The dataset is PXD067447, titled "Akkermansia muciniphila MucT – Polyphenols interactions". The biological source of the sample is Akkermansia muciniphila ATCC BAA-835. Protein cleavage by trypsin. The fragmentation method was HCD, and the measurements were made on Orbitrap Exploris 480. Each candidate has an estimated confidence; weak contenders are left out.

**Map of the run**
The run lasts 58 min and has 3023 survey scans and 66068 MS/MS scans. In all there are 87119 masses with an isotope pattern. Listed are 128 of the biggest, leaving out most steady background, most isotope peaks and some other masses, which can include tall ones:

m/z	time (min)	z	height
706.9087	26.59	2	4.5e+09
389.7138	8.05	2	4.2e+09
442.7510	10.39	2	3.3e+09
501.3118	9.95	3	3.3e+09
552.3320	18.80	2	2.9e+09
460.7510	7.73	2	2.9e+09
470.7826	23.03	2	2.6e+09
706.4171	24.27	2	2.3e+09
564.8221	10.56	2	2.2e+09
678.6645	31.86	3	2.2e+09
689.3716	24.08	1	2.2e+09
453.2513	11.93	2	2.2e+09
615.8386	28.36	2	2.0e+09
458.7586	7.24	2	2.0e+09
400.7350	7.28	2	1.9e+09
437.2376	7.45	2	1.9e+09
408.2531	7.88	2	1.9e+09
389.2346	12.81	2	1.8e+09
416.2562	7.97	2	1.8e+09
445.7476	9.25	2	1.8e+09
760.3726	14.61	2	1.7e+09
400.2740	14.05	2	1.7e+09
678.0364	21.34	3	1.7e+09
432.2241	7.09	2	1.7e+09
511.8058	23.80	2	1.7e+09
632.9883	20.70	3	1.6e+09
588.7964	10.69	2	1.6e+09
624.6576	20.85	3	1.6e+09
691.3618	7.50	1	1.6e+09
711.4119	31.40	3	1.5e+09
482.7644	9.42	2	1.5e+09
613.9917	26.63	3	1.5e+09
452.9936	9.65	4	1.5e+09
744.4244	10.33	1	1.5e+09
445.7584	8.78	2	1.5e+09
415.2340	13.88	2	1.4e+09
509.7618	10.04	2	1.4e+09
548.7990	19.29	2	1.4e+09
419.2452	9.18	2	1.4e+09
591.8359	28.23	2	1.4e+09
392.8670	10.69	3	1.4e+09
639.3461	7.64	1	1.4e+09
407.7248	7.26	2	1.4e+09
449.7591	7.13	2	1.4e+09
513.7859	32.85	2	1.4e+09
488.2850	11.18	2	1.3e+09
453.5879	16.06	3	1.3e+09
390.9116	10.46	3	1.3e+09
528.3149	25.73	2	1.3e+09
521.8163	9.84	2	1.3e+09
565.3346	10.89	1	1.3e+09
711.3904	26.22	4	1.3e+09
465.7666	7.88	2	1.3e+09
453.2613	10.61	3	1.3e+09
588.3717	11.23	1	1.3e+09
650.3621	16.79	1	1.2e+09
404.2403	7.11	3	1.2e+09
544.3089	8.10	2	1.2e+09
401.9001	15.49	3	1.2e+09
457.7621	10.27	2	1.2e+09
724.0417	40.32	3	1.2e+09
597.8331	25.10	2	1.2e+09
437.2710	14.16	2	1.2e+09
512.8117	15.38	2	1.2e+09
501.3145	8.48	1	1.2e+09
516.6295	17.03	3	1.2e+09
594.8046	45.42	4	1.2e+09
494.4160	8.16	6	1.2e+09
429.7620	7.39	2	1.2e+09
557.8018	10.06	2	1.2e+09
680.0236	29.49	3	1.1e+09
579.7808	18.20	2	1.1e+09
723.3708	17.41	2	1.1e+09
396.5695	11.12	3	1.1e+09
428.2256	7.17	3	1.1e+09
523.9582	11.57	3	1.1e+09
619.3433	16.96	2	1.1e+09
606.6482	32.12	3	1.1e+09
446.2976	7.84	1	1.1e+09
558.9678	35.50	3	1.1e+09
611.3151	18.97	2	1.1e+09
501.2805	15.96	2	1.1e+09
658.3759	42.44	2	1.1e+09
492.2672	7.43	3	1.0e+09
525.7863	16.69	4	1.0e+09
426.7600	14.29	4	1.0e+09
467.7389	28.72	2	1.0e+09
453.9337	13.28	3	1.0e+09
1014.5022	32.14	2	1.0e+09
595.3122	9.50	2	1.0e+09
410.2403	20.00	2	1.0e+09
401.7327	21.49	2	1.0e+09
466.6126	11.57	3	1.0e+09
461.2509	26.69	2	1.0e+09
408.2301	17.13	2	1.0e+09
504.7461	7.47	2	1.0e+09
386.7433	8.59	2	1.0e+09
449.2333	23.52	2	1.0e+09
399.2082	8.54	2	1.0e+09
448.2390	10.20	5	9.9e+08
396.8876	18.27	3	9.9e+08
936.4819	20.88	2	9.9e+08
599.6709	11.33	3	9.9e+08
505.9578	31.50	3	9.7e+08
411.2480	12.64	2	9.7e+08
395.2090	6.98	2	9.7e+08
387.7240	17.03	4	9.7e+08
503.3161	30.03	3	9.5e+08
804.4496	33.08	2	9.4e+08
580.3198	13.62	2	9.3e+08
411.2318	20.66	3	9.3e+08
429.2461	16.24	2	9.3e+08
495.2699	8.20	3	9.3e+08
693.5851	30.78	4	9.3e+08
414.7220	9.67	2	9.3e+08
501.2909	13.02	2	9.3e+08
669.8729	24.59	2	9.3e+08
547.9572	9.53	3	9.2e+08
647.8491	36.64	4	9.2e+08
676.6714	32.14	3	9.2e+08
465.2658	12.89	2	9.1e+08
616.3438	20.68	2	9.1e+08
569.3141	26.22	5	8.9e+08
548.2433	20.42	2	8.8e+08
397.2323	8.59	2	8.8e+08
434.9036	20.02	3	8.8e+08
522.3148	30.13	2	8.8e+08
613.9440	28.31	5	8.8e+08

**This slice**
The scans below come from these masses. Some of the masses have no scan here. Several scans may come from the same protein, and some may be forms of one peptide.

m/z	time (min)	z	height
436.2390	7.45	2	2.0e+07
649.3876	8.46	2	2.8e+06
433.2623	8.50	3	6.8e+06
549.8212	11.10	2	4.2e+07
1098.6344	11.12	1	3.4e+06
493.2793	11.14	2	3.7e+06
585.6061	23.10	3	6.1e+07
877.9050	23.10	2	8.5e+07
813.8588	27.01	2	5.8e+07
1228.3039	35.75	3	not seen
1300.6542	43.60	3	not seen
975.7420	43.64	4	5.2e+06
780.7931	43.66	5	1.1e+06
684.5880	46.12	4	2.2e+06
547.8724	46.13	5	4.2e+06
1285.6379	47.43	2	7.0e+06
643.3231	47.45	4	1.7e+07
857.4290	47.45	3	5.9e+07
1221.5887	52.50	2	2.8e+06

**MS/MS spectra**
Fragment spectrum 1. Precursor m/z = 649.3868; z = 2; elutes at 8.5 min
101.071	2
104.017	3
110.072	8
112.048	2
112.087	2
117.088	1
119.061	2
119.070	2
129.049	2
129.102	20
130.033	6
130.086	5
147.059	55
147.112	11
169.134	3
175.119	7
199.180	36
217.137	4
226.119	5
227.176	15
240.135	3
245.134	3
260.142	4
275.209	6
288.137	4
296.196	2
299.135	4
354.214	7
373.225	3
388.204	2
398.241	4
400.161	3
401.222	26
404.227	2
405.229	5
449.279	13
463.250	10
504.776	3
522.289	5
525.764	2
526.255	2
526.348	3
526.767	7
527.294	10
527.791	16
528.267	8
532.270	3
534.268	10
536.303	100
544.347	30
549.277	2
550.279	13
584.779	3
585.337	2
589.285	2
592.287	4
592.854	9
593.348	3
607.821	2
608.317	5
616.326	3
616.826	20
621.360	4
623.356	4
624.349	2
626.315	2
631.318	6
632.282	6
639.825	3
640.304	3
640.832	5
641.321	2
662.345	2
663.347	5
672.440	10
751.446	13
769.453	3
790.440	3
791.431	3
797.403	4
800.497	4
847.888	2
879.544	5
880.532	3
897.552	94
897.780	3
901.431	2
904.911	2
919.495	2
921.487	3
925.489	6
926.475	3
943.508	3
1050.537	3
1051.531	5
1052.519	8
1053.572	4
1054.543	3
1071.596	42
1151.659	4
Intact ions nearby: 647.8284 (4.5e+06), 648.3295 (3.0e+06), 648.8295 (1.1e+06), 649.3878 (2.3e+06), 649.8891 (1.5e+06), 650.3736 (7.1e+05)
Interpretation: LIC[+71.0371]PQKPATKK (prob. 0.90)
Labelled peaks:
y1 147.112
y2 275.209
y5 544.347
y6 672.440
y7 800.497
y8 897.552
y8^2 449.279
y9 1071.596
y9^2 536.303
b2 227.176
b3 401.222
b10 1151.659
y1-H2O 129.102
y1-NH3 130.086
y8-H2O 879.544
y8-NH3 880.532
y9-H2O^2 527.294
y9-NH3^2 527.791
b5-H2O 608.317
a2 199.180
a3 373.225
int. PQ 226.119
int. IC[+71.0371]-CO 260.142
int. IC[+71.0371] 288.137
int. PQK 354.214
int. KPAT 398.241
immonium Q 101.071

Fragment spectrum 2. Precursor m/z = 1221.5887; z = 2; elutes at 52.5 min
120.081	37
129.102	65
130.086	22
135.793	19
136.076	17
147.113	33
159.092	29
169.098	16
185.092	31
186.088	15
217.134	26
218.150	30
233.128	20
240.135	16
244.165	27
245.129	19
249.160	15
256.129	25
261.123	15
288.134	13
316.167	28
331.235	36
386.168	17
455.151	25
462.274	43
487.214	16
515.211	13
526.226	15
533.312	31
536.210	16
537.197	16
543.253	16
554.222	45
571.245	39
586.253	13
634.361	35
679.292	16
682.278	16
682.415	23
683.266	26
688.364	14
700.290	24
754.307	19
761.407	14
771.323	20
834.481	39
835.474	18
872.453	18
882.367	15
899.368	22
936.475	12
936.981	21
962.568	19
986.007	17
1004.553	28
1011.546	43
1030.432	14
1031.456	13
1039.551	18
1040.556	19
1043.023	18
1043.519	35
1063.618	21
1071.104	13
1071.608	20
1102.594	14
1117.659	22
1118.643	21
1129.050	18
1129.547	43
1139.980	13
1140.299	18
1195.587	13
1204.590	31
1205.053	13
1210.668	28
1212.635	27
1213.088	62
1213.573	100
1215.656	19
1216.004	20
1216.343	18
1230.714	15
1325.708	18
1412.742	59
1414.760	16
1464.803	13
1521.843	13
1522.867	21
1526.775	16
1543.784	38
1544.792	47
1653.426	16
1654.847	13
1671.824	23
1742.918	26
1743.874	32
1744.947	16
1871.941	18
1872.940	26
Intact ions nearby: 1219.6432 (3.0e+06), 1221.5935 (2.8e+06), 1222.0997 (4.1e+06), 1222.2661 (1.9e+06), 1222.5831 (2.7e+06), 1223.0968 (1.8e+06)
Interpretation: GQGDNVEAQMSDFTKSLTAMLAK (prob. 0.99)
Labelled peaks:
y1 147.113
y2 218.150
y3 331.235
y4 462.274
y5 533.312
y6 634.361
y8 834.481
y9 962.568
y10 1063.618
y11 1210.668
y12 1325.708
y13 1412.742
y14 1543.784
y15 1671.824
y17 1871.941
y17^2 936.475
y18^2 986.007
y19^2 1043.023
y21^2 1129.050
b2 186.088
b6 571.245
b7 700.290
b8 771.323
b10 1030.432
y1-H2O 129.102
y1-NH3 130.086
y14-NH3 1526.775
y15-NH3 1654.847
b5-NH3 455.151
b6-NH3 554.222
b7-H2O 682.278
b7-NH3 683.266
b8-NH3 754.307
b9-NH3 882.367
a6 543.253
precursor-NH3^2 1213.088
int. AML 316.167
int. GDNV 386.168
immonium F 120.081
y17^2 iso1 936.981
y19^2 iso1 1043.519
y21^2 iso1 1129.547
y14 iso1 1544.792
y17 iso1 1872.940

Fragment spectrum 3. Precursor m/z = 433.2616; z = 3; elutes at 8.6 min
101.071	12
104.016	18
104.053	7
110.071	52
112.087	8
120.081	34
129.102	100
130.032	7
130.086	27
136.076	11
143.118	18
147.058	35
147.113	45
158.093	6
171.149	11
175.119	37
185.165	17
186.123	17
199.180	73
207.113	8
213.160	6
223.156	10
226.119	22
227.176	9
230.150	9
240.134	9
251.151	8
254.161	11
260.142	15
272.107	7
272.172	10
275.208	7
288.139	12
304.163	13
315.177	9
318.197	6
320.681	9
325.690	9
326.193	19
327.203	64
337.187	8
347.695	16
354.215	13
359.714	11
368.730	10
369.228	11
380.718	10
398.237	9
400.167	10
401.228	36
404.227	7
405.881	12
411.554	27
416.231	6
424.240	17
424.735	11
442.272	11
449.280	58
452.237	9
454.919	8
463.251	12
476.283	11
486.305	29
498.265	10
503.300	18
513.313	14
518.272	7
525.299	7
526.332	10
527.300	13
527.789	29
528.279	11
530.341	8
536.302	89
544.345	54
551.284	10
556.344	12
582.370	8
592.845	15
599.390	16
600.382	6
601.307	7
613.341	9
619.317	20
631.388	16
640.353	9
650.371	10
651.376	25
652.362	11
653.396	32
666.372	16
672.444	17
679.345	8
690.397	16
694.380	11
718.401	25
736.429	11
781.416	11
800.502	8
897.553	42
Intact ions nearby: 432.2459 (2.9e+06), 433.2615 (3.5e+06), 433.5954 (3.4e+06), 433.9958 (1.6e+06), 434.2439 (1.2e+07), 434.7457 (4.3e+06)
The same neutral mass as scan 1, in a different charge state and at about the same time. Shared peaks include that scan's y1, y2, y5, y6, y7, y8, y8^2 and y9^2.
Interpretation: LIC[+71.0371]PQKPATKK (prob. 0.90)
Labelled peaks:
y1 147.113
y2 275.208
y5 544.345
y6 672.444
y7 800.502
y8 897.553
y8^2 449.280
y9^2 536.302
y10^2 592.845
b2 227.176
b3 401.228
y1-H2O 129.102
y1-NH3 130.086
y5-H2O 526.332
y9-H2O^2 527.300
y9-NH3^2 527.789
b6-H2O 736.429
a2 199.180
int. PQK 354.215
int. KPAT 398.237
int. C[+71.0371]PQ 400.167
immonium Q 101.071

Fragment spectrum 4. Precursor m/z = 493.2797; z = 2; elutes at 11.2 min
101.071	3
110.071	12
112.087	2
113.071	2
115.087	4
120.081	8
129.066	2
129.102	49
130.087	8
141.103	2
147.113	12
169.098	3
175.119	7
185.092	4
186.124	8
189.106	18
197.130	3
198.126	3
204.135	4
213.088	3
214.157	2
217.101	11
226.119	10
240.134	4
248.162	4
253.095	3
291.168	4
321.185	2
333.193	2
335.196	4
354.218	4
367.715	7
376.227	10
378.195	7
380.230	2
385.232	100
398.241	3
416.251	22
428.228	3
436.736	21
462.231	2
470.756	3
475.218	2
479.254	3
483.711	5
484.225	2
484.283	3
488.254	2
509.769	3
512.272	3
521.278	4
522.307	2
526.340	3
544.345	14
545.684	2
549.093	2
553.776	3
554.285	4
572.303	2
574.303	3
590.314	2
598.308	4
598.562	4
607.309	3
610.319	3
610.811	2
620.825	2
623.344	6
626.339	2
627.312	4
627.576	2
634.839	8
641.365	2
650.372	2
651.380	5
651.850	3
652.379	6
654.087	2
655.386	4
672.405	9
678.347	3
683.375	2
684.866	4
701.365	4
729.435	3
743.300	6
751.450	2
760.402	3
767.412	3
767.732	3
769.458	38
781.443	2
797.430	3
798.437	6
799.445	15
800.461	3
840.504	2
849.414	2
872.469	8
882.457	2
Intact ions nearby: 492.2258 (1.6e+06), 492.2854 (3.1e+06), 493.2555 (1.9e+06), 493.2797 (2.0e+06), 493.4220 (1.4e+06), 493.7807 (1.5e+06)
Interpretation: ICPQKPATK (prob. 0.99)
Labelled peaks:
y1 147.113
y2 248.162
y4 416.251
y5 544.345
y6 672.405
y7 769.458
y7^2 385.232
y8 872.469
y8^2 436.736
b2 217.101
y1-H2O 129.102
y1-NH3 130.087
y4-H2O 398.241
y5-H2O 526.340
y6-NH3 655.386
y7-H2O 751.450
y7-H2O^2 376.227
y8-NH3^2 428.228
a2 189.106
int. PA-CO 141.103
int. PA 169.098
int. PQ 226.119
int. PQKPA 522.307
immonium Q 101.071

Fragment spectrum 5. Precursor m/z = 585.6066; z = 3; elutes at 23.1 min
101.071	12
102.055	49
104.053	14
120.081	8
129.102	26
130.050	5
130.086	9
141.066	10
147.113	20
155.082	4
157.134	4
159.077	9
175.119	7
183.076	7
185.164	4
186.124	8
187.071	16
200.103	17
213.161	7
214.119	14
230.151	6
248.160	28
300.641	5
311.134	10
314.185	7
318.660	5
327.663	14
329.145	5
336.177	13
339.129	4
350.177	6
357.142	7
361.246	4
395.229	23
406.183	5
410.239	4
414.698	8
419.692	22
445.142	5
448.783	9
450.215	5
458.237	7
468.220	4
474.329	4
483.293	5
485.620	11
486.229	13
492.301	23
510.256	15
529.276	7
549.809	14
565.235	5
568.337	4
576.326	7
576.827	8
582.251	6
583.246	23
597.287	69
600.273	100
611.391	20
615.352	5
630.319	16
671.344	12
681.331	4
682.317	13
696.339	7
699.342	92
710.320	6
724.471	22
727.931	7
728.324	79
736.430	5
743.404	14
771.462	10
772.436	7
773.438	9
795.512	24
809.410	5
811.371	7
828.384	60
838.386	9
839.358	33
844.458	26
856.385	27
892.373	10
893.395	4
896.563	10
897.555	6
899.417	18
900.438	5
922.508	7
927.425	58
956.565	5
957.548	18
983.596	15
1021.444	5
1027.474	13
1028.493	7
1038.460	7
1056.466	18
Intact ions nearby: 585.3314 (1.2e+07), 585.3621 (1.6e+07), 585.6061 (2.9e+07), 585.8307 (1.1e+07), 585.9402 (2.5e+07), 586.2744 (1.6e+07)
Interpretation: KGQGDNVEAQMSDFTK (prob. 0.99)
Labelled peaks:
y1 147.113
y2 248.160
y3 395.229
y4 510.256
y5 597.287
y6 728.324
y7 856.385
y8 927.425
y9 1056.466
b2 186.124
b3 314.185
b5 486.229
b6 600.273
b6^2 300.641
b7 699.342
b7^2 350.177
b8 828.384
b8^2 414.698
b9 899.417
b9^2 450.215
b10 1027.474
y1-H2O 129.102
y1-NH3 130.086
y2-H2O 230.151
y6-H2O 710.320
y7-NH3 839.358
y7-H2O^2 419.692
y9-H2O 1038.460
b5-H2O 468.220
b6-NH3 583.246
b7-H2O 681.331
b7-NH3 682.317
b8-NH3^2 406.183
a5 458.237
a7 671.344
int. AQ 200.103
int. NV 214.119
int. DNV 329.145
immonium Q 101.071
immonium E 102.055
immonium M 104.053
immonium F 120.081
Probably co-isolated: ADSTALHLLTK (2+, m/z 585.33): b2 187.071, y3 361.246, y4 474.329, y5 611.391, y6 724.471, y7 795.512, b8 809.410

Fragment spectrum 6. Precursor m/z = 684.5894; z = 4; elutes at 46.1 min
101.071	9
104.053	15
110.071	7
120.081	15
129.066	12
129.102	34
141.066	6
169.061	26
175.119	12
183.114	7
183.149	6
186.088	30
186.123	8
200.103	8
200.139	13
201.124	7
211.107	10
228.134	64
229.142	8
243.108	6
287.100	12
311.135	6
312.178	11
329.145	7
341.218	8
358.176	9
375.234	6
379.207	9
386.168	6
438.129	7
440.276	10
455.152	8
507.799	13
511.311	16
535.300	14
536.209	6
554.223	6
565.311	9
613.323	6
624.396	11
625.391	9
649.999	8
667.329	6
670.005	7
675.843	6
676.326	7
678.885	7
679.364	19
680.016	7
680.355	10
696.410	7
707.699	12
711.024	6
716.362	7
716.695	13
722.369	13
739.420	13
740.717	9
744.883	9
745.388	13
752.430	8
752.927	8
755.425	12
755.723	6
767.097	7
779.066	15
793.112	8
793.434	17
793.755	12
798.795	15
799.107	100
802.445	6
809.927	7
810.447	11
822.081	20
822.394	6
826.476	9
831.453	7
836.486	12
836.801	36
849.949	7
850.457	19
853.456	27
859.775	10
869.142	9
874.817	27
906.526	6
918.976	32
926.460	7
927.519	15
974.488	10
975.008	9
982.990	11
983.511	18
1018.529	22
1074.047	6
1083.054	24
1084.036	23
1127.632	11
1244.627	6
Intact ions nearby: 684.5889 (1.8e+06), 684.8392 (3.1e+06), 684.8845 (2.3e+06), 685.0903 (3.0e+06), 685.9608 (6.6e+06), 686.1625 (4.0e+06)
Against scan 2, this peptide measures about 293.17 Da heavier. Recurring here: that scan's b2. Moved by the same mass: scan 2's y1 to 440.276 (y3 here), y2 to 511.311 (y4 here), y3 to 624.396 (y5 here), y4 to 755.425 (y6 here), y5 to 826.476 (y7 here).
Interpretation: GQGDNVEAQMSDFTKSLTAMLAKHR (prob. 0.99)
Labelled peaks:
y1 175.119
y2 312.178
y3 440.276
y4 511.311
y5 624.396
y6 755.425
y7 826.476
y8 927.519
y10 1127.632
y12^2 678.885
y13^2 752.430
y14^2 809.927
y15^2 853.456
y16^2 918.976
y17^2 982.990
y18^2 1018.529
y18^3 679.364
y19^2 1083.054
y19^3 722.369
b2 186.088
b3 243.108
y17-NH3^2 974.488
y19-H2O^2 1074.047
b2-NH3 169.061
b5-NH3 455.152
b6-NH3 554.223
int. GDN 287.100
int. DNV 329.145
int. GDNV 386.168
immonium Q 101.071
immonium M 104.053
immonium H 110.071
immonium F 120.081
y13^2 iso1 752.927

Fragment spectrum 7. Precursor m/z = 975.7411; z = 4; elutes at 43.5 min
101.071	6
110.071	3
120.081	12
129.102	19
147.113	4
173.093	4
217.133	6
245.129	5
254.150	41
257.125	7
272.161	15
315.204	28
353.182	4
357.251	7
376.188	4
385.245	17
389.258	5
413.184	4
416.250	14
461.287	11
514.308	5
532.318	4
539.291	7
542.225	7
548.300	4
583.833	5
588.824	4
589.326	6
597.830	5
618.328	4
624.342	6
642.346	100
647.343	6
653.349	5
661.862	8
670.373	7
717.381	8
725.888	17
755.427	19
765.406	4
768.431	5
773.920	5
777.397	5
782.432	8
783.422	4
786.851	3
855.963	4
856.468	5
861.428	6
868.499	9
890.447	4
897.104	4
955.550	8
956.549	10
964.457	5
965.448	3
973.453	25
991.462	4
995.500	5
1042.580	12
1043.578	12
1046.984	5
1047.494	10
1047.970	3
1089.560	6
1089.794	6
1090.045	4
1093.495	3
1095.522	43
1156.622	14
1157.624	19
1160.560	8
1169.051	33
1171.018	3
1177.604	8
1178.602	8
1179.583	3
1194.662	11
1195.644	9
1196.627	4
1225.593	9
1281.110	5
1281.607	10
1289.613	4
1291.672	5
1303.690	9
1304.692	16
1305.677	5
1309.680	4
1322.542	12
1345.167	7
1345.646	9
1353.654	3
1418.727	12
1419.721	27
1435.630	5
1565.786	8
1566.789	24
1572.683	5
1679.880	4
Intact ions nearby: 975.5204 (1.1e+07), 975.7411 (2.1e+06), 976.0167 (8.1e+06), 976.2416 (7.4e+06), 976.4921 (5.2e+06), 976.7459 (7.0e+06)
Interpretation: KFLKDTFNTVQQIFPFPYIHIGGDECPMGDWKK (prob. 0.99)
Labelled peaks:
y1 147.113
y3 461.287
y7 861.428
y8 964.457
y9 1093.495
y12 1322.542
y13 1435.630
y14 1572.683
y14^2 786.851
y17^2 973.453
y18^2 1046.984
y19^2 1095.522
y20^2 1169.051
y21^2 1225.593
y22^2 1289.613
y23^2 1353.654
b3 389.258
b9^2 548.300
b10 1194.662
b10^2 597.830
b11^2 661.862
b12^2 725.888
b13^2 782.432
b14^2 855.963
y1-H2O 129.102
y22-NH3^2 1281.110
b9-H2O^2 539.291
b10-NH3 1177.604
b10-H2O^2 588.824
b10-NH3^2 589.326
b11-H2O 1304.692
b11-NH3 1305.677
b11-NH3^2 653.349
b12-NH3^2 717.381
b13-NH3^2 773.920
b22-NH3^2 1309.680
int. PFPYI 618.328
immonium Q 101.071
immonium H 110.071
immonium F 120.081
b14^2 iso1 856.468
y18^2 iso1 1047.494
b10-NH3 iso1 1178.602
y22-NH3^2 iso1 1281.607

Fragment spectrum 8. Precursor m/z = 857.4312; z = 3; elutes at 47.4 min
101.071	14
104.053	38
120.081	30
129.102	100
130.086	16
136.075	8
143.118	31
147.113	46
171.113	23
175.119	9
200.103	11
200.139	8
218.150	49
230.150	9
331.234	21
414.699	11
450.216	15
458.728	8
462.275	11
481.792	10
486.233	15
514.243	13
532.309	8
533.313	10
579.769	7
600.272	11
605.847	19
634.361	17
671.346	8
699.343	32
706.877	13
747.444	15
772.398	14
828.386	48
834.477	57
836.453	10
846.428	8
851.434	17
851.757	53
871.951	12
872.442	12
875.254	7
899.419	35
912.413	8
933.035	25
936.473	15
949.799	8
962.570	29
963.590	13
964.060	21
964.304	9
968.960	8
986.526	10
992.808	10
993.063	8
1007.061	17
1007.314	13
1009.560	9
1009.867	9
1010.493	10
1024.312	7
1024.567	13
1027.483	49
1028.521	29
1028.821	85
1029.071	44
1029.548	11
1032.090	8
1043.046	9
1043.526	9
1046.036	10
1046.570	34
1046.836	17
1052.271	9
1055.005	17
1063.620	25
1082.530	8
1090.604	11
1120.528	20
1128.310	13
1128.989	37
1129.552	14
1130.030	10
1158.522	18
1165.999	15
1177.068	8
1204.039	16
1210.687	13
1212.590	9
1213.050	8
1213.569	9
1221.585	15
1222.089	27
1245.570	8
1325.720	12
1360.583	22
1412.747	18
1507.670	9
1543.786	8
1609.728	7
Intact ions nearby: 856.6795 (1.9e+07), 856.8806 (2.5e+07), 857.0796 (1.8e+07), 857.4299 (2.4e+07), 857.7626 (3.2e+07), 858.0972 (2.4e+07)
Against scan 2, this peptide measures about 128.11 Da heavier. The peaks in common include scan 2's y8, y9, y10, y11, y12, y13, y14 and y17^2. Moved by the same mass: that scan's b6 to 699.343 (b7 here), b7 to 828.386 (b8 here), b8 to 899.419 (b9 here), b10 to 1158.522 (b11 here).
Interpretation: KGQGDNVEAQMSDFTKSLTAMLAK (prob. 0.90)
Labelled peaks:
y1 147.113
y2 218.150
y3 331.234
y4 462.275
y5 533.313
y6 634.361
y7 747.444
y8 834.477
y9 962.570
y9^2 481.792
y10 1063.620
y10^2 532.309
y11 1210.687
y11^2 605.847
y12 1325.720
y13 1412.747
y13^2 706.877
y14 1543.786
y14^2 772.398
y16^2 871.951
y17^2 936.473
y23^2 1221.585
b5 486.233
b6 600.272
b7 699.343
b8 828.386
b8^2 414.699
b9 899.419
b9^2 450.216
b10 1027.483
b10^2 514.243
b11 1158.522
b11^2 579.769
b13 1360.583
b17^2 912.413
b18^2 968.960
b20^2 1055.005
b21^2 1120.528
b22^2 1177.068
b23^2 1212.590
y1-H2O 129.102
y1-NH3 130.086
y2-H2O 200.139
a7 671.346
precursor-NH3^3 851.757
int. AQ 200.103
int. TK 230.150
immonium Q 101.071
immonium M 104.053
immonium F 120.081
y23^2 iso1 1222.089

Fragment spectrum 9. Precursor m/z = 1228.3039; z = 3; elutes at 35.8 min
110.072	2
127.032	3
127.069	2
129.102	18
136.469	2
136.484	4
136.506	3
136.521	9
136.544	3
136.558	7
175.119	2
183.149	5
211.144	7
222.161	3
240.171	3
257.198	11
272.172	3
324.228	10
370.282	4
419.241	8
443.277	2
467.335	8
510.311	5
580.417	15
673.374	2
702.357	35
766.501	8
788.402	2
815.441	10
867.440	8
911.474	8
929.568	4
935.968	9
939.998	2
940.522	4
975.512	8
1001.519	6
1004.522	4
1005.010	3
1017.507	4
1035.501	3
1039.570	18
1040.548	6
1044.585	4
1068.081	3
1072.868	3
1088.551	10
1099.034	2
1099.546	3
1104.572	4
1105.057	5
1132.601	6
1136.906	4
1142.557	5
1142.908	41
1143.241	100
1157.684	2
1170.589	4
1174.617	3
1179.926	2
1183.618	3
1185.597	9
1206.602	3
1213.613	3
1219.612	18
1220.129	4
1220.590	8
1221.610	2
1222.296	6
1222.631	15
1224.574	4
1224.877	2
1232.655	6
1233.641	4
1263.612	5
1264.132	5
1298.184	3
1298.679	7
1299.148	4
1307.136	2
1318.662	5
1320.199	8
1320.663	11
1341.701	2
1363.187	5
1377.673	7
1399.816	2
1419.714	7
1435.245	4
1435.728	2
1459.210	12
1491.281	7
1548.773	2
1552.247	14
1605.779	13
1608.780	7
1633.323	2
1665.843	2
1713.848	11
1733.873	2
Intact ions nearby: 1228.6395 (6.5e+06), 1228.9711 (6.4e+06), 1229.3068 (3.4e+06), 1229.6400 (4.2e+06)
Interpretation: KKPILWYDINKSYYHKGETVMSWLPGEFPR (prob. 0.99)
Labelled peaks:
y1 175.119
y2 272.172
y3 419.241
y6 702.357
y7 815.441
y8 1001.519
y9 1088.551
y10 1219.612
y11 1318.662
y12 1419.714
y13 1548.773
y14 1605.779
y15 1733.873
y15^2 867.440
y16^2 935.968
y17^2 1017.507
y18^2 1099.034
y19^2 1142.557
y20^2 1206.602
y21^2 1263.612
y23^2 1377.673
y24^2 1459.210
y25^2 1552.247
y26^2 1608.780
y28^2 1713.848
y28^3 1142.908
b2 257.198
b2^2 129.102
b4 467.335
b5 580.417
b6 766.501
b7 929.568
b8 1044.585
b9 1157.684
b11 1399.816
b15^2 975.512
b16^2 1039.570
b17^2 1068.081
b18^2 1132.601
b20^2 1232.655
b21^2 1298.184
b22^2 1341.701
b24^2 1491.281
b2-NH3 240.171
b19-NH3^2 1174.617
precursor-H2O^3 1222.296
precursor-NH3^3 1222.631
int. PI-CO 183.149
int. PI 211.144
int. PIL 324.228
int. PILW 510.311
int. PILWY 673.374
int. PILWYD 788.402
immonium H 110.072
y28^3 iso1 1143.241
b21^2 iso1 1298.679

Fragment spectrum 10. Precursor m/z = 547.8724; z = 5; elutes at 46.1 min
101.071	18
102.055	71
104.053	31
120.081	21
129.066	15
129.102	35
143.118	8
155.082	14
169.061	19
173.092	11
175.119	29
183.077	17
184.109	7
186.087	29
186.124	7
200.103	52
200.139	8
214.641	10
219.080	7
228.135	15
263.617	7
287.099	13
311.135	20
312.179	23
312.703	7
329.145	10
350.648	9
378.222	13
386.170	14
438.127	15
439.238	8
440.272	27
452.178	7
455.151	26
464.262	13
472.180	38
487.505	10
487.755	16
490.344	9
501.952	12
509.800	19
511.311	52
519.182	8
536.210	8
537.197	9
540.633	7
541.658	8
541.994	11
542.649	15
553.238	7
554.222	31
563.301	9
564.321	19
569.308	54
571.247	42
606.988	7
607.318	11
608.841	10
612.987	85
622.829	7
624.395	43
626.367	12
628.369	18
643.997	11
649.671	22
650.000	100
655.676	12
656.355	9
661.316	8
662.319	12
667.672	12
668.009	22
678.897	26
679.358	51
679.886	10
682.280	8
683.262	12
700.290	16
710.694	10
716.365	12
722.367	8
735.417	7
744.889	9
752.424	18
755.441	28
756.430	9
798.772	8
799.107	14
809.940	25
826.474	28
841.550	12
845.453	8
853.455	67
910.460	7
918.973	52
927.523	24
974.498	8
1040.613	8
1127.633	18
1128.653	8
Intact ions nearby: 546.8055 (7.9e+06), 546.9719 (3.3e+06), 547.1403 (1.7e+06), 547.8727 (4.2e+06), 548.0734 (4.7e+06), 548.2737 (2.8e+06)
Same neutral mass as scan 6, in a different charge state and at about the same time. The peaks in common include that scan's y10, y12^2, y13^2, y14^2, y15^2, y16^2, y18^3 and y19^3.
Interpretation: GQGDNVEAQMSDFTKSLTAMLAKHR (prob. 0.99)
Labelled peaks:
y1 175.119
y2 312.179
y3 440.272
y4 511.311
y5 624.395
y5^2 312.703
y6 755.441
y6^2 378.222
y7 826.474
y8 927.523
y8^2 464.262
y9 1040.613
y10 1127.633
y10^2 564.321
y11^2 628.369
y12^2 678.897
y13^2 752.424
y13^3 501.952
y14^2 809.940
y15^2 853.455
y15^3 569.308
y16^2 918.973
y16^3 612.987
y17^3 655.676
y18^3 679.358
y19^3 722.367
b2 186.087
b5 472.180
b6 571.247
b7 700.290
y16-NH3^2 910.460
y17-NH3^2 974.498
b2-NH3 169.061
b5-NH3 455.151
b6-H2O 553.238
b6-NH3 554.222
b7-H2O 682.280
b7-NH3 683.262
int. TA-H2O 155.082
int. TA 173.092
int. AQ 200.103
int. AK 200.139
int. MS 219.080
int. GDN 287.099
int. DNV 329.145
int. GDNV 386.170
immonium Q 101.071
immonium E 102.055
immonium M 104.053
immonium F 120.081

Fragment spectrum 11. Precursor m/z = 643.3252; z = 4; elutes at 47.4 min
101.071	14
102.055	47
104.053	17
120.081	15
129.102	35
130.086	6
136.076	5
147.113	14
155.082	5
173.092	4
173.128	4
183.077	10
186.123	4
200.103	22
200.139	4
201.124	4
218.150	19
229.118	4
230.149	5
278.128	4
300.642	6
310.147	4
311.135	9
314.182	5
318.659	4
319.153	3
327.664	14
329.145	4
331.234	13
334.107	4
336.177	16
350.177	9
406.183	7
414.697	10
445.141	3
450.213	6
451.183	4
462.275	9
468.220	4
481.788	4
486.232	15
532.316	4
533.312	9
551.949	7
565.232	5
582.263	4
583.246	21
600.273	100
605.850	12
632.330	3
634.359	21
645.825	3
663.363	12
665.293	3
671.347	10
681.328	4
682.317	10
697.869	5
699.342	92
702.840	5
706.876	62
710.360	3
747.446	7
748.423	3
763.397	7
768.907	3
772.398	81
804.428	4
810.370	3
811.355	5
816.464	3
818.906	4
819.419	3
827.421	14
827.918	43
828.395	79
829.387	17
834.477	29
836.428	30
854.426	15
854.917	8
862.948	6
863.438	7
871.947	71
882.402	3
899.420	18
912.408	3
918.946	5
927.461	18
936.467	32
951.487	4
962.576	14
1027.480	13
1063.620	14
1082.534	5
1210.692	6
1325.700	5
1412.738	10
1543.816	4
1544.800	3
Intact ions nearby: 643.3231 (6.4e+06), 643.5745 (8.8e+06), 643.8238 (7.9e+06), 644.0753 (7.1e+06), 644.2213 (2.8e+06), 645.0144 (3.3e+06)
The same neutral mass as scan 8, at another charge and at about the same time. Recurring here: that scan's y10^2, y11, y11^2, y13, y13^2, y14^2, y16^2 and y17^2.
Interpretation: KGQGDNVEAQMSDFTKSLTAMLAK (prob. 0.90)
Labelled peaks:
y1 147.113
y2 218.150
y3 331.234
y4 462.275
y5 533.312
y6 634.359
y7 747.446
y8 834.477
y9 962.576
y9^2 481.788
y10 1063.620
y10^2 532.316
y11 1210.692
y11^2 605.850
y12^2 663.363
y13 1412.738
y13^2 706.876
y14^2 772.398
y15^2 836.428
y16^2 871.947
y17^2 936.467
b2 186.123
b3 314.182
b5 486.232
b6 600.273
b6^2 300.642
b7 699.342
b7^2 350.177
b8 828.395
b8^2 414.697
b9 899.420
b9^2 450.213
b10 1027.480
b17^2 912.408
y1-H2O 129.102
y1-NH3 130.086
y2-H2O 200.139
y2-NH3 201.124
y8-H2O 816.464
y13-H2O^2 697.869
y14-H2O^2 763.397
y15-H2O^2 827.421
y15-NH3^2 827.918
y16-H2O^2 862.948
y16-NH3^2 863.438
y17-H2O^2 927.461
b5-H2O 468.220
b6-H2O 582.263
b6-NH3 583.246
b7-H2O 681.328
b7-NH3 682.317
b8-H2O 810.370
b8-NH3 811.355
b8-NH3^2 406.183
b9-NH3 882.402
a7 671.347
int. TA-H2O 155.082
int. TA 173.092
int. AQ 200.103
int. VE 229.118
int. TK 230.149
int. DNV 329.145
int. MSD 334.107
int. SDFT 451.183
immonium Q 101.071
immonium E 102.055
immonium M 104.053
immonium F 120.081

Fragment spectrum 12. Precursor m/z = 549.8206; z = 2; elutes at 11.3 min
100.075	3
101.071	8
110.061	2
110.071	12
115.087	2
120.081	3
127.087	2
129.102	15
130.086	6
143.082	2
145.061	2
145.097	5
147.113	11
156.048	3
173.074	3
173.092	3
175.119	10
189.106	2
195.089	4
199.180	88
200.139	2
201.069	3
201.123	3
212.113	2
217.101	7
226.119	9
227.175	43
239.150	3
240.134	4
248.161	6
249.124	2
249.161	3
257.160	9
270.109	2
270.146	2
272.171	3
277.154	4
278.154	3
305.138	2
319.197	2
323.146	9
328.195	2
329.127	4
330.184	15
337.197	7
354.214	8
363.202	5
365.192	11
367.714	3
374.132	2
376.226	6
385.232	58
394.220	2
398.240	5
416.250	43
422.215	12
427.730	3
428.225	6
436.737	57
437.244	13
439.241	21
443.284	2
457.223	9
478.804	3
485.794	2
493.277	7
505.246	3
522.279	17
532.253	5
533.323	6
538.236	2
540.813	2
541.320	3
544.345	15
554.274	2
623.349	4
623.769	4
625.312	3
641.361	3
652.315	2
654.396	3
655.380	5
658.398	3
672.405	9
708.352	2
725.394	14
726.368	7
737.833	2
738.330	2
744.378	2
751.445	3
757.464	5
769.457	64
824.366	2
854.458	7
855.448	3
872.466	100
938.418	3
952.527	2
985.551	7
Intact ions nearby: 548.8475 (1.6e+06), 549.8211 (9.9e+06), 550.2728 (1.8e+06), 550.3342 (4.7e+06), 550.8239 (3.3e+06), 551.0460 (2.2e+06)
Against scan 4, the neutral mass is about 113.08 Da heavier. Shared peaks include scan 4's y2, y4, y5, y6, y7, y7^2, y8 and y8^2. Moved by the same mass: scan 4's b2 to 330.184 (b3 here).
Interpretation: LICPQKPATK (prob. 0.99)
Labelled peaks:
y1 147.113
y2 248.161
y3 319.197
y4 416.250
y5 544.345
y6 672.405
y7 769.457
y7^2 385.232
y8 872.466
y8^2 436.737
y9 985.551
y9^2 493.277
b2 227.175
b3 330.184
b9 952.527
y1-H2O 129.102
y1-NH3 130.086
y4-H2O 398.240
y6-H2O 654.396
y6-NH3 655.380
y6-NH3^2 328.195
y7-H2O 751.445
y7-H2O^2 376.226
y8-H2O 854.458
y8-H2O^2 427.730
y8-NH3^2 428.225
a2 199.180
precursor-H2O^2 540.813
int. AT-CO 145.097
int. CP-CO 173.074
int. AT 173.092
int. IC-CO 189.106
int. CP 201.069
int. IC 217.101
int. PQ 226.119
int. QK 257.160
int. PAT 270.146
int. CPQ 329.127
int. PQK 354.214
int. CPQK 457.223
int. PQKPAT 623.349
immonium Q 101.071

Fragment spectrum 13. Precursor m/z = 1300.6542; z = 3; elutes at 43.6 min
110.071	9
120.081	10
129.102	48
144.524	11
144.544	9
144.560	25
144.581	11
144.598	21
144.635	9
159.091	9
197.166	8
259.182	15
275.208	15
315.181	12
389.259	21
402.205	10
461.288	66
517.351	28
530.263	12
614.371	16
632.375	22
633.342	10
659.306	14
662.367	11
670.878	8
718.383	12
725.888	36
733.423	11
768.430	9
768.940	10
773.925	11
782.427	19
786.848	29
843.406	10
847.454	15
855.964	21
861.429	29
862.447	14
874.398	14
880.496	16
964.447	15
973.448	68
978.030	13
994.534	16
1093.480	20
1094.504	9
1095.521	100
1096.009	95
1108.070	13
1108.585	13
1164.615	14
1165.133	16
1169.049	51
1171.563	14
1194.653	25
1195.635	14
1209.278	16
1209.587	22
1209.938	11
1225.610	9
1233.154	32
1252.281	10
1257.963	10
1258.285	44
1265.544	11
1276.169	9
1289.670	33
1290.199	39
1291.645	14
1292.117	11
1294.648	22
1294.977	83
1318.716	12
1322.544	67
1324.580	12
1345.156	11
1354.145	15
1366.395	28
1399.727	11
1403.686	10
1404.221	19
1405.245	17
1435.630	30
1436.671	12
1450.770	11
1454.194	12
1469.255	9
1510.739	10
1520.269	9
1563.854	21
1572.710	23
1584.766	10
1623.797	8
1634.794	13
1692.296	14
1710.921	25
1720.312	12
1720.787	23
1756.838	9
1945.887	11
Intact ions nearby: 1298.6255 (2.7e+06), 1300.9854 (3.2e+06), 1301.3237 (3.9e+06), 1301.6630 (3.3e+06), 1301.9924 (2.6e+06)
The same neutral mass as scan 7, at another charge and at about the same time. The peaks in common include scan 7's y12, y13, y14, y14^2, y17^2, y19^2, y20^2 and y21^2.
Interpretation: KFLKDTFNTVQQIFPFPYIHIGGDECPMGDWKK (prob. 0.99)
Labelled peaks:
y2 275.208
y3 461.288
y5 633.342
y7 861.429
y8 964.447
y9 1093.480
y11 1265.544
y12 1322.544
y13 1435.630
y14 1572.710
y14^2 786.848
y15^2 843.406
y17 1945.887
y17^2 973.448
y19^2 1095.521
y20^2 1169.049
y21^2 1225.610
y26^2 1510.739
y28^2 1634.794
y29^2 1692.296
b3 389.259
b4 517.351
b4^2 259.182
b5 632.375
b6 733.423
b7 880.496
b8 994.534
b10 1194.653
b12 1450.770
b12^2 725.888
b13 1563.854
b13^2 782.427
b14 1710.921
b14^2 855.964
b16^2 978.030
b18^2 1108.070
b19^2 1164.615
b20^2 1233.154
b24^2 1404.221
b26^2 1520.269
b30^2 1720.312
y1-H2O 129.102
y23-NH3^2 1345.156
b5-H2O 614.371
b13-NH3^2 773.925
b14-NH3^2 847.454
precursor-H2O^3 1294.648
precursor-NH3^3 1294.977
int. WK 315.181
immonium H 110.071
immonium F 120.081
immonium W 159.091

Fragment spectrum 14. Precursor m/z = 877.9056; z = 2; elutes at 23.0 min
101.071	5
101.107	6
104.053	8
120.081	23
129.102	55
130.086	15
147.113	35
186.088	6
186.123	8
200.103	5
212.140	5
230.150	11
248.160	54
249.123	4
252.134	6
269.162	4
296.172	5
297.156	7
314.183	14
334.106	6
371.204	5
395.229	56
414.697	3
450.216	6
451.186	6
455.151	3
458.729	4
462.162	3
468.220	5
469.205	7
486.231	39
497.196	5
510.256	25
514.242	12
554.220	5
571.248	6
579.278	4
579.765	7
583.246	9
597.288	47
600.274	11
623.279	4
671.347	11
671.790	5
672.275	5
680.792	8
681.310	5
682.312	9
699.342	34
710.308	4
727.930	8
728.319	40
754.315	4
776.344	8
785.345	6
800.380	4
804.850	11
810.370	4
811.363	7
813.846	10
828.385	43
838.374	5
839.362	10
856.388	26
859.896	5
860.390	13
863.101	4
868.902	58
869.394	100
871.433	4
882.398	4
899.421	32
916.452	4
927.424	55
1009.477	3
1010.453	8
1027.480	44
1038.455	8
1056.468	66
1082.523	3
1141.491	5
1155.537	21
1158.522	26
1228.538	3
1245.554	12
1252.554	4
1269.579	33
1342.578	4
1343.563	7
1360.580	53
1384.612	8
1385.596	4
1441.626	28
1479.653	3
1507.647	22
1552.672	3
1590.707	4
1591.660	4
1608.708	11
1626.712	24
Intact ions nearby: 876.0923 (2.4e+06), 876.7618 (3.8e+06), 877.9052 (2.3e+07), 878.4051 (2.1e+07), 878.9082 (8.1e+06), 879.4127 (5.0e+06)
Same neutral mass as scan 5, in a different charge state and at about the same time. The peaks in common include that scan's y1, y2, y3, y4, y5, y7, y8 and y9.
Interpretation: KGQGDNVEAQMSDFTK (prob. 0.99)
Labelled peaks:
y1 147.113
y2 248.160
y3 395.229
y4 510.256
y5 597.288
y7 856.388
y8 927.424
y9 1056.468
y10 1155.537
y11 1269.579
y12 1384.612
y13 1441.626
y14^2 785.345
y15 1626.712
b2 186.123
b3 314.183
b4 371.204
b5 486.231
b6 600.274
b7 699.342
b8 828.385
b8^2 414.697
b9 899.421
b9^2 450.216
b10 1027.480
b10^2 514.242
b11 1158.522
b11^2 579.765
b12 1245.554
b12^2 623.279
b13 1360.580
b13^2 680.792
b14 1507.647
b15 1608.708
b15^2 804.850
y1-H2O 129.102
y1-NH3 130.086
y2-H2O 230.150
y5-H2O 579.278
y7-H2O 838.374
y7-NH3 839.362
y9-H2O 1038.455
y11-NH3 1252.554
y14-NH3 1552.672
y14-H2O^2 776.344
b3-H2O 296.172
b3-NH3 297.156
b5-H2O 468.220
b5-NH3 469.205
b6-NH3 583.246
b7-NH3 682.312
b8-H2O 810.370
b8-NH3 811.363
b9-NH3 882.398
b10-H2O 1009.477
b10-NH3 1010.453
b11-NH3 1141.491
b11-NH3^2 571.248
b13-H2O 1342.578
b13-NH3 1343.563
b13-H2O^2 671.790
b13-NH3^2 672.275
b15-NH3 1591.660
a1 101.107
a7 671.347
a9 871.433
a14 1479.653
precursor-H2O^2 868.902
precursor-NH3^2 869.394
int. GQ 186.088
int. AQ 200.103
int. FT 249.123
int. MSD 334.106
int. SDFT 451.186
int. QMSD 462.162
immonium Q 101.071
immonium M 104.053
immonium F 120.081

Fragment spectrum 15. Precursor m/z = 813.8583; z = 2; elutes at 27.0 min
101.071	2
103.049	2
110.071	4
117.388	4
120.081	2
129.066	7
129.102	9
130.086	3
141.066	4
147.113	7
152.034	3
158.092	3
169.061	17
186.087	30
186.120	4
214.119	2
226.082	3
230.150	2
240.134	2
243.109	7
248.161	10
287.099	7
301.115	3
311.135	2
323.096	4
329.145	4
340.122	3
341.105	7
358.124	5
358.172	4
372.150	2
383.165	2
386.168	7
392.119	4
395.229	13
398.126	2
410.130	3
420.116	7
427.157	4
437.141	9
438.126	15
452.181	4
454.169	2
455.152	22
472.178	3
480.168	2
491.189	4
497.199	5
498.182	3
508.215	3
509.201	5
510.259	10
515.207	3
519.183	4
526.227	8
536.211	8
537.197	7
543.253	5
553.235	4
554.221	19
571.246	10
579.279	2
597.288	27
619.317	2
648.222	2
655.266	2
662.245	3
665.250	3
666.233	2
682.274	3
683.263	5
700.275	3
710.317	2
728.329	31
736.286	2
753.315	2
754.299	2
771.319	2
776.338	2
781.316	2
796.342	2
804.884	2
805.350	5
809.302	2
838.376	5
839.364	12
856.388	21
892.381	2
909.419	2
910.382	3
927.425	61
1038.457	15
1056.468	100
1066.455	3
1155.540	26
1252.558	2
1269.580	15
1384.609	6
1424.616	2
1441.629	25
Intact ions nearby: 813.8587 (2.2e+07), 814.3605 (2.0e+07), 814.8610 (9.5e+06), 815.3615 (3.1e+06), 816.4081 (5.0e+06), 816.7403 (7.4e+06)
Relative to scan 14, the neutral mass is about 128.09 Da lighter. Shared peaks include that scan's y5, y7, y8, y9, y10, y11, y12 and y13. Moved by the same mass: that scan's b3 to 186.087 (b2 here), b4 to 243.109 (b3 here), b6 to 472.178 (b5 here), b7 to 571.246 (b6 here).
Interpretation: GQGDNVEAQMSDFTK (prob. 0.99)
Labelled peaks:
y1 147.113
y2 248.161
y3 395.229
y4 510.259
y5 597.288
y6 728.329
y7 856.388
y8 927.425
y9 1056.468
y10 1155.540
y11 1269.580
y12 1384.609
y13 1441.629
b2 186.087
b3 243.109
b5 472.178
b6 571.246
y1-H2O 129.102
y1-NH3 130.086
y2-H2O 230.150
y5-H2O 579.279
y6-H2O 710.317
y7-H2O 838.376
y7-NH3 839.364
y8-H2O 909.419
y9-H2O 1038.457
y11-NH3 1252.558
y14-H2O^2 776.338
b2-NH3 169.061
b3-NH3 226.082
b4-H2O 340.122
b5-H2O 454.169
b5-NH3 455.152
b6-H2O 553.235
b6-NH3 554.221
b7-H2O 682.274
b7-NH3 683.263
b8-H2O 753.315
b8-NH3 754.299
a2 158.092
a6 543.253
precursor-NH3^2 805.350
int. NV 214.119
int. GDN 287.099
int. QGD 301.115
int. DNV 329.145
int. GDNV 386.168
immonium Q 101.071
immonium F 120.081

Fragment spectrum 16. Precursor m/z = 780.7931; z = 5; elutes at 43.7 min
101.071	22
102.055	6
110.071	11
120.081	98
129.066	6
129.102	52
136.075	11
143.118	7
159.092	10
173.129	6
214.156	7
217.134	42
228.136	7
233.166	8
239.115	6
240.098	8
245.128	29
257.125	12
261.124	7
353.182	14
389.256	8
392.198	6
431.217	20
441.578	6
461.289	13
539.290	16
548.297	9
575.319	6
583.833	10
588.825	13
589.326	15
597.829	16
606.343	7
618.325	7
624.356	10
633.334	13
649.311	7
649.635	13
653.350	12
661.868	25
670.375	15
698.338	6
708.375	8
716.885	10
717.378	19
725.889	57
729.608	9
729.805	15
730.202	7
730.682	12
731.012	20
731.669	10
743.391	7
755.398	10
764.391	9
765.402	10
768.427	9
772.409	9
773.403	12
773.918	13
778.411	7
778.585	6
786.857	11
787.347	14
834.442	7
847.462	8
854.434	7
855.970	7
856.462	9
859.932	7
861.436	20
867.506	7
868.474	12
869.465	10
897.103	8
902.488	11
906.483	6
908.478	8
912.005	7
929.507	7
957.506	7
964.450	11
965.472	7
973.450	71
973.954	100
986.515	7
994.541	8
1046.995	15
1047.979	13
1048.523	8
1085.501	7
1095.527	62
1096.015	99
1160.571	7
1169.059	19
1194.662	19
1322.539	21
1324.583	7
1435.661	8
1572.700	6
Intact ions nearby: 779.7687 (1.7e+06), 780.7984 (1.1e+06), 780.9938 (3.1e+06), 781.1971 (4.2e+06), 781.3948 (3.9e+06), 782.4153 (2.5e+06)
Same neutral mass as scan 7, at another charge and at about the same time. Recurring here: scan 7's y12, y13, y14, y14^2, y17^2, y18^2, y19^2 and y20^2.
Interpretation: KFLKDTFNTVQQIFPFPYIHIGGDECPMGDWKK (prob. 0.99)
Labelled peaks:
y3 461.289
y5 633.334
y6 764.391
y7 861.436
y7^2 431.217
y8 964.450
y12 1322.539
y13 1435.661
y14 1572.700
y14^2 786.857
y17^2 973.450
y17^3 649.311
y18^2 1046.995
y18^3 698.338
y19^2 1095.527
y19^3 730.682
y20^2 1169.059
b3 389.256
b8 994.541
b9^2 548.297
b10 1194.662
b10^2 597.829
b11^2 661.868
b11^3 441.578
b12^2 725.889
b14^2 855.970
y1-H2O 129.102
b9-H2O^2 539.290
b10-H2O^2 588.825
b10-NH3^2 589.326
b11-NH3^2 653.350
b12-H2O^2 716.885
b12-NH3^2 717.378
b13-NH3^2 773.918
b14-NH3^2 847.462
int. FP-CO 217.134
int. VQ 228.136
int. FP 245.128
int. QQ 257.125
int. PY 261.124
int. FPF 392.198
int. PYIHI 624.356
immonium Q 101.071
immonium E 102.055
immonium H 110.071
immonium F 120.081
immonium Y 136.075
immonium W 159.092
y19^3 iso1 731.012
y17^2 iso1 973.954

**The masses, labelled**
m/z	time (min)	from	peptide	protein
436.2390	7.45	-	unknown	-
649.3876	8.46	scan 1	LIC[+71.0371]PQKPATKK	beta-N-acetylhexosaminidase (B2UQX3)
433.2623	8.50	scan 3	LIC[+71.0371]PQKPATKK	beta-N-acetylhexosaminidase (B2UQX3)
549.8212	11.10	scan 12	LICPQKPATK	beta-N-acetylhexosaminidase (B2UQX3)
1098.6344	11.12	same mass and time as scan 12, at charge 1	LICPQKPATK	beta-N-acetylhexosaminidase (B2UQX3)
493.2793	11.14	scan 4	ICPQKPATK	beta-N-acetylhexosaminidase (B2UQX3)
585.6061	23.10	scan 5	KGQGDNVEAQMSDFTK	beta-N-acetylhexosaminidase (B2UQX3)
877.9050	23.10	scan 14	KGQGDNVEAQMSDFTK	beta-N-acetylhexosaminidase (B2UQX3)
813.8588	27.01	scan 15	GQGDNVEAQMSDFTK	beta-N-acetylhexosaminidase (B2UQX3)
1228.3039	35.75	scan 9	KKPILWYDINKSYYHKGETVMSWLPGEFPR	beta-N-acetylhexosaminidase (B2UQX3)
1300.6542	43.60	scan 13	KFLKDTFNTVQQIFPFPYIHIGGDECPMGDWKK	beta-N-acetylhexosaminidase (B2UQX3)
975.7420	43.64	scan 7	KFLKDTFNTVQQIFPFPYIHIGGDECPMGDWKK	beta-N-acetylhexosaminidase (B2UQX3)
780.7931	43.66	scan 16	KFLKDTFNTVQQIFPFPYIHIGGDECPMGDWKK	beta-N-acetylhexosaminidase (B2UQX3)
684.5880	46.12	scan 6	GQGDNVEAQMSDFTKSLTAMLAKHR	beta-N-acetylhexosaminidase (B2UQX3)
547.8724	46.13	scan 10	GQGDNVEAQMSDFTKSLTAMLAKHR	beta-N-acetylhexosaminidase (B2UQX3)
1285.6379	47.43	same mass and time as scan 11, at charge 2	KGQGDNVEAQMSDFTKSLTAMLAK	beta-N-acetylhexosaminidase (B2UQX3)
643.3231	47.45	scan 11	KGQGDNVEAQMSDFTKSLTAMLAK	beta-N-acetylhexosaminidase (B2UQX3)
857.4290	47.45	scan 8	KGQGDNVEAQMSDFTKSLTAMLAK	beta-N-acetylhexosaminidase (B2UQX3)
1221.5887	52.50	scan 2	GQGDNVEAQMSDFTKSLTAMLAK	beta-N-acetylhexosaminidase (B2UQX3)

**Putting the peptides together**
- Scans 1, 2, 3, 4, 5, 6, 7, 8, 9, 10, 11, 12, 13, 14, 15 and 16: 10 peptides of beta-N-acetylhexosaminidase (Amuc_1032, B2UQX3). These scans cover residues 245-287 and 298-353 of its 518 residues.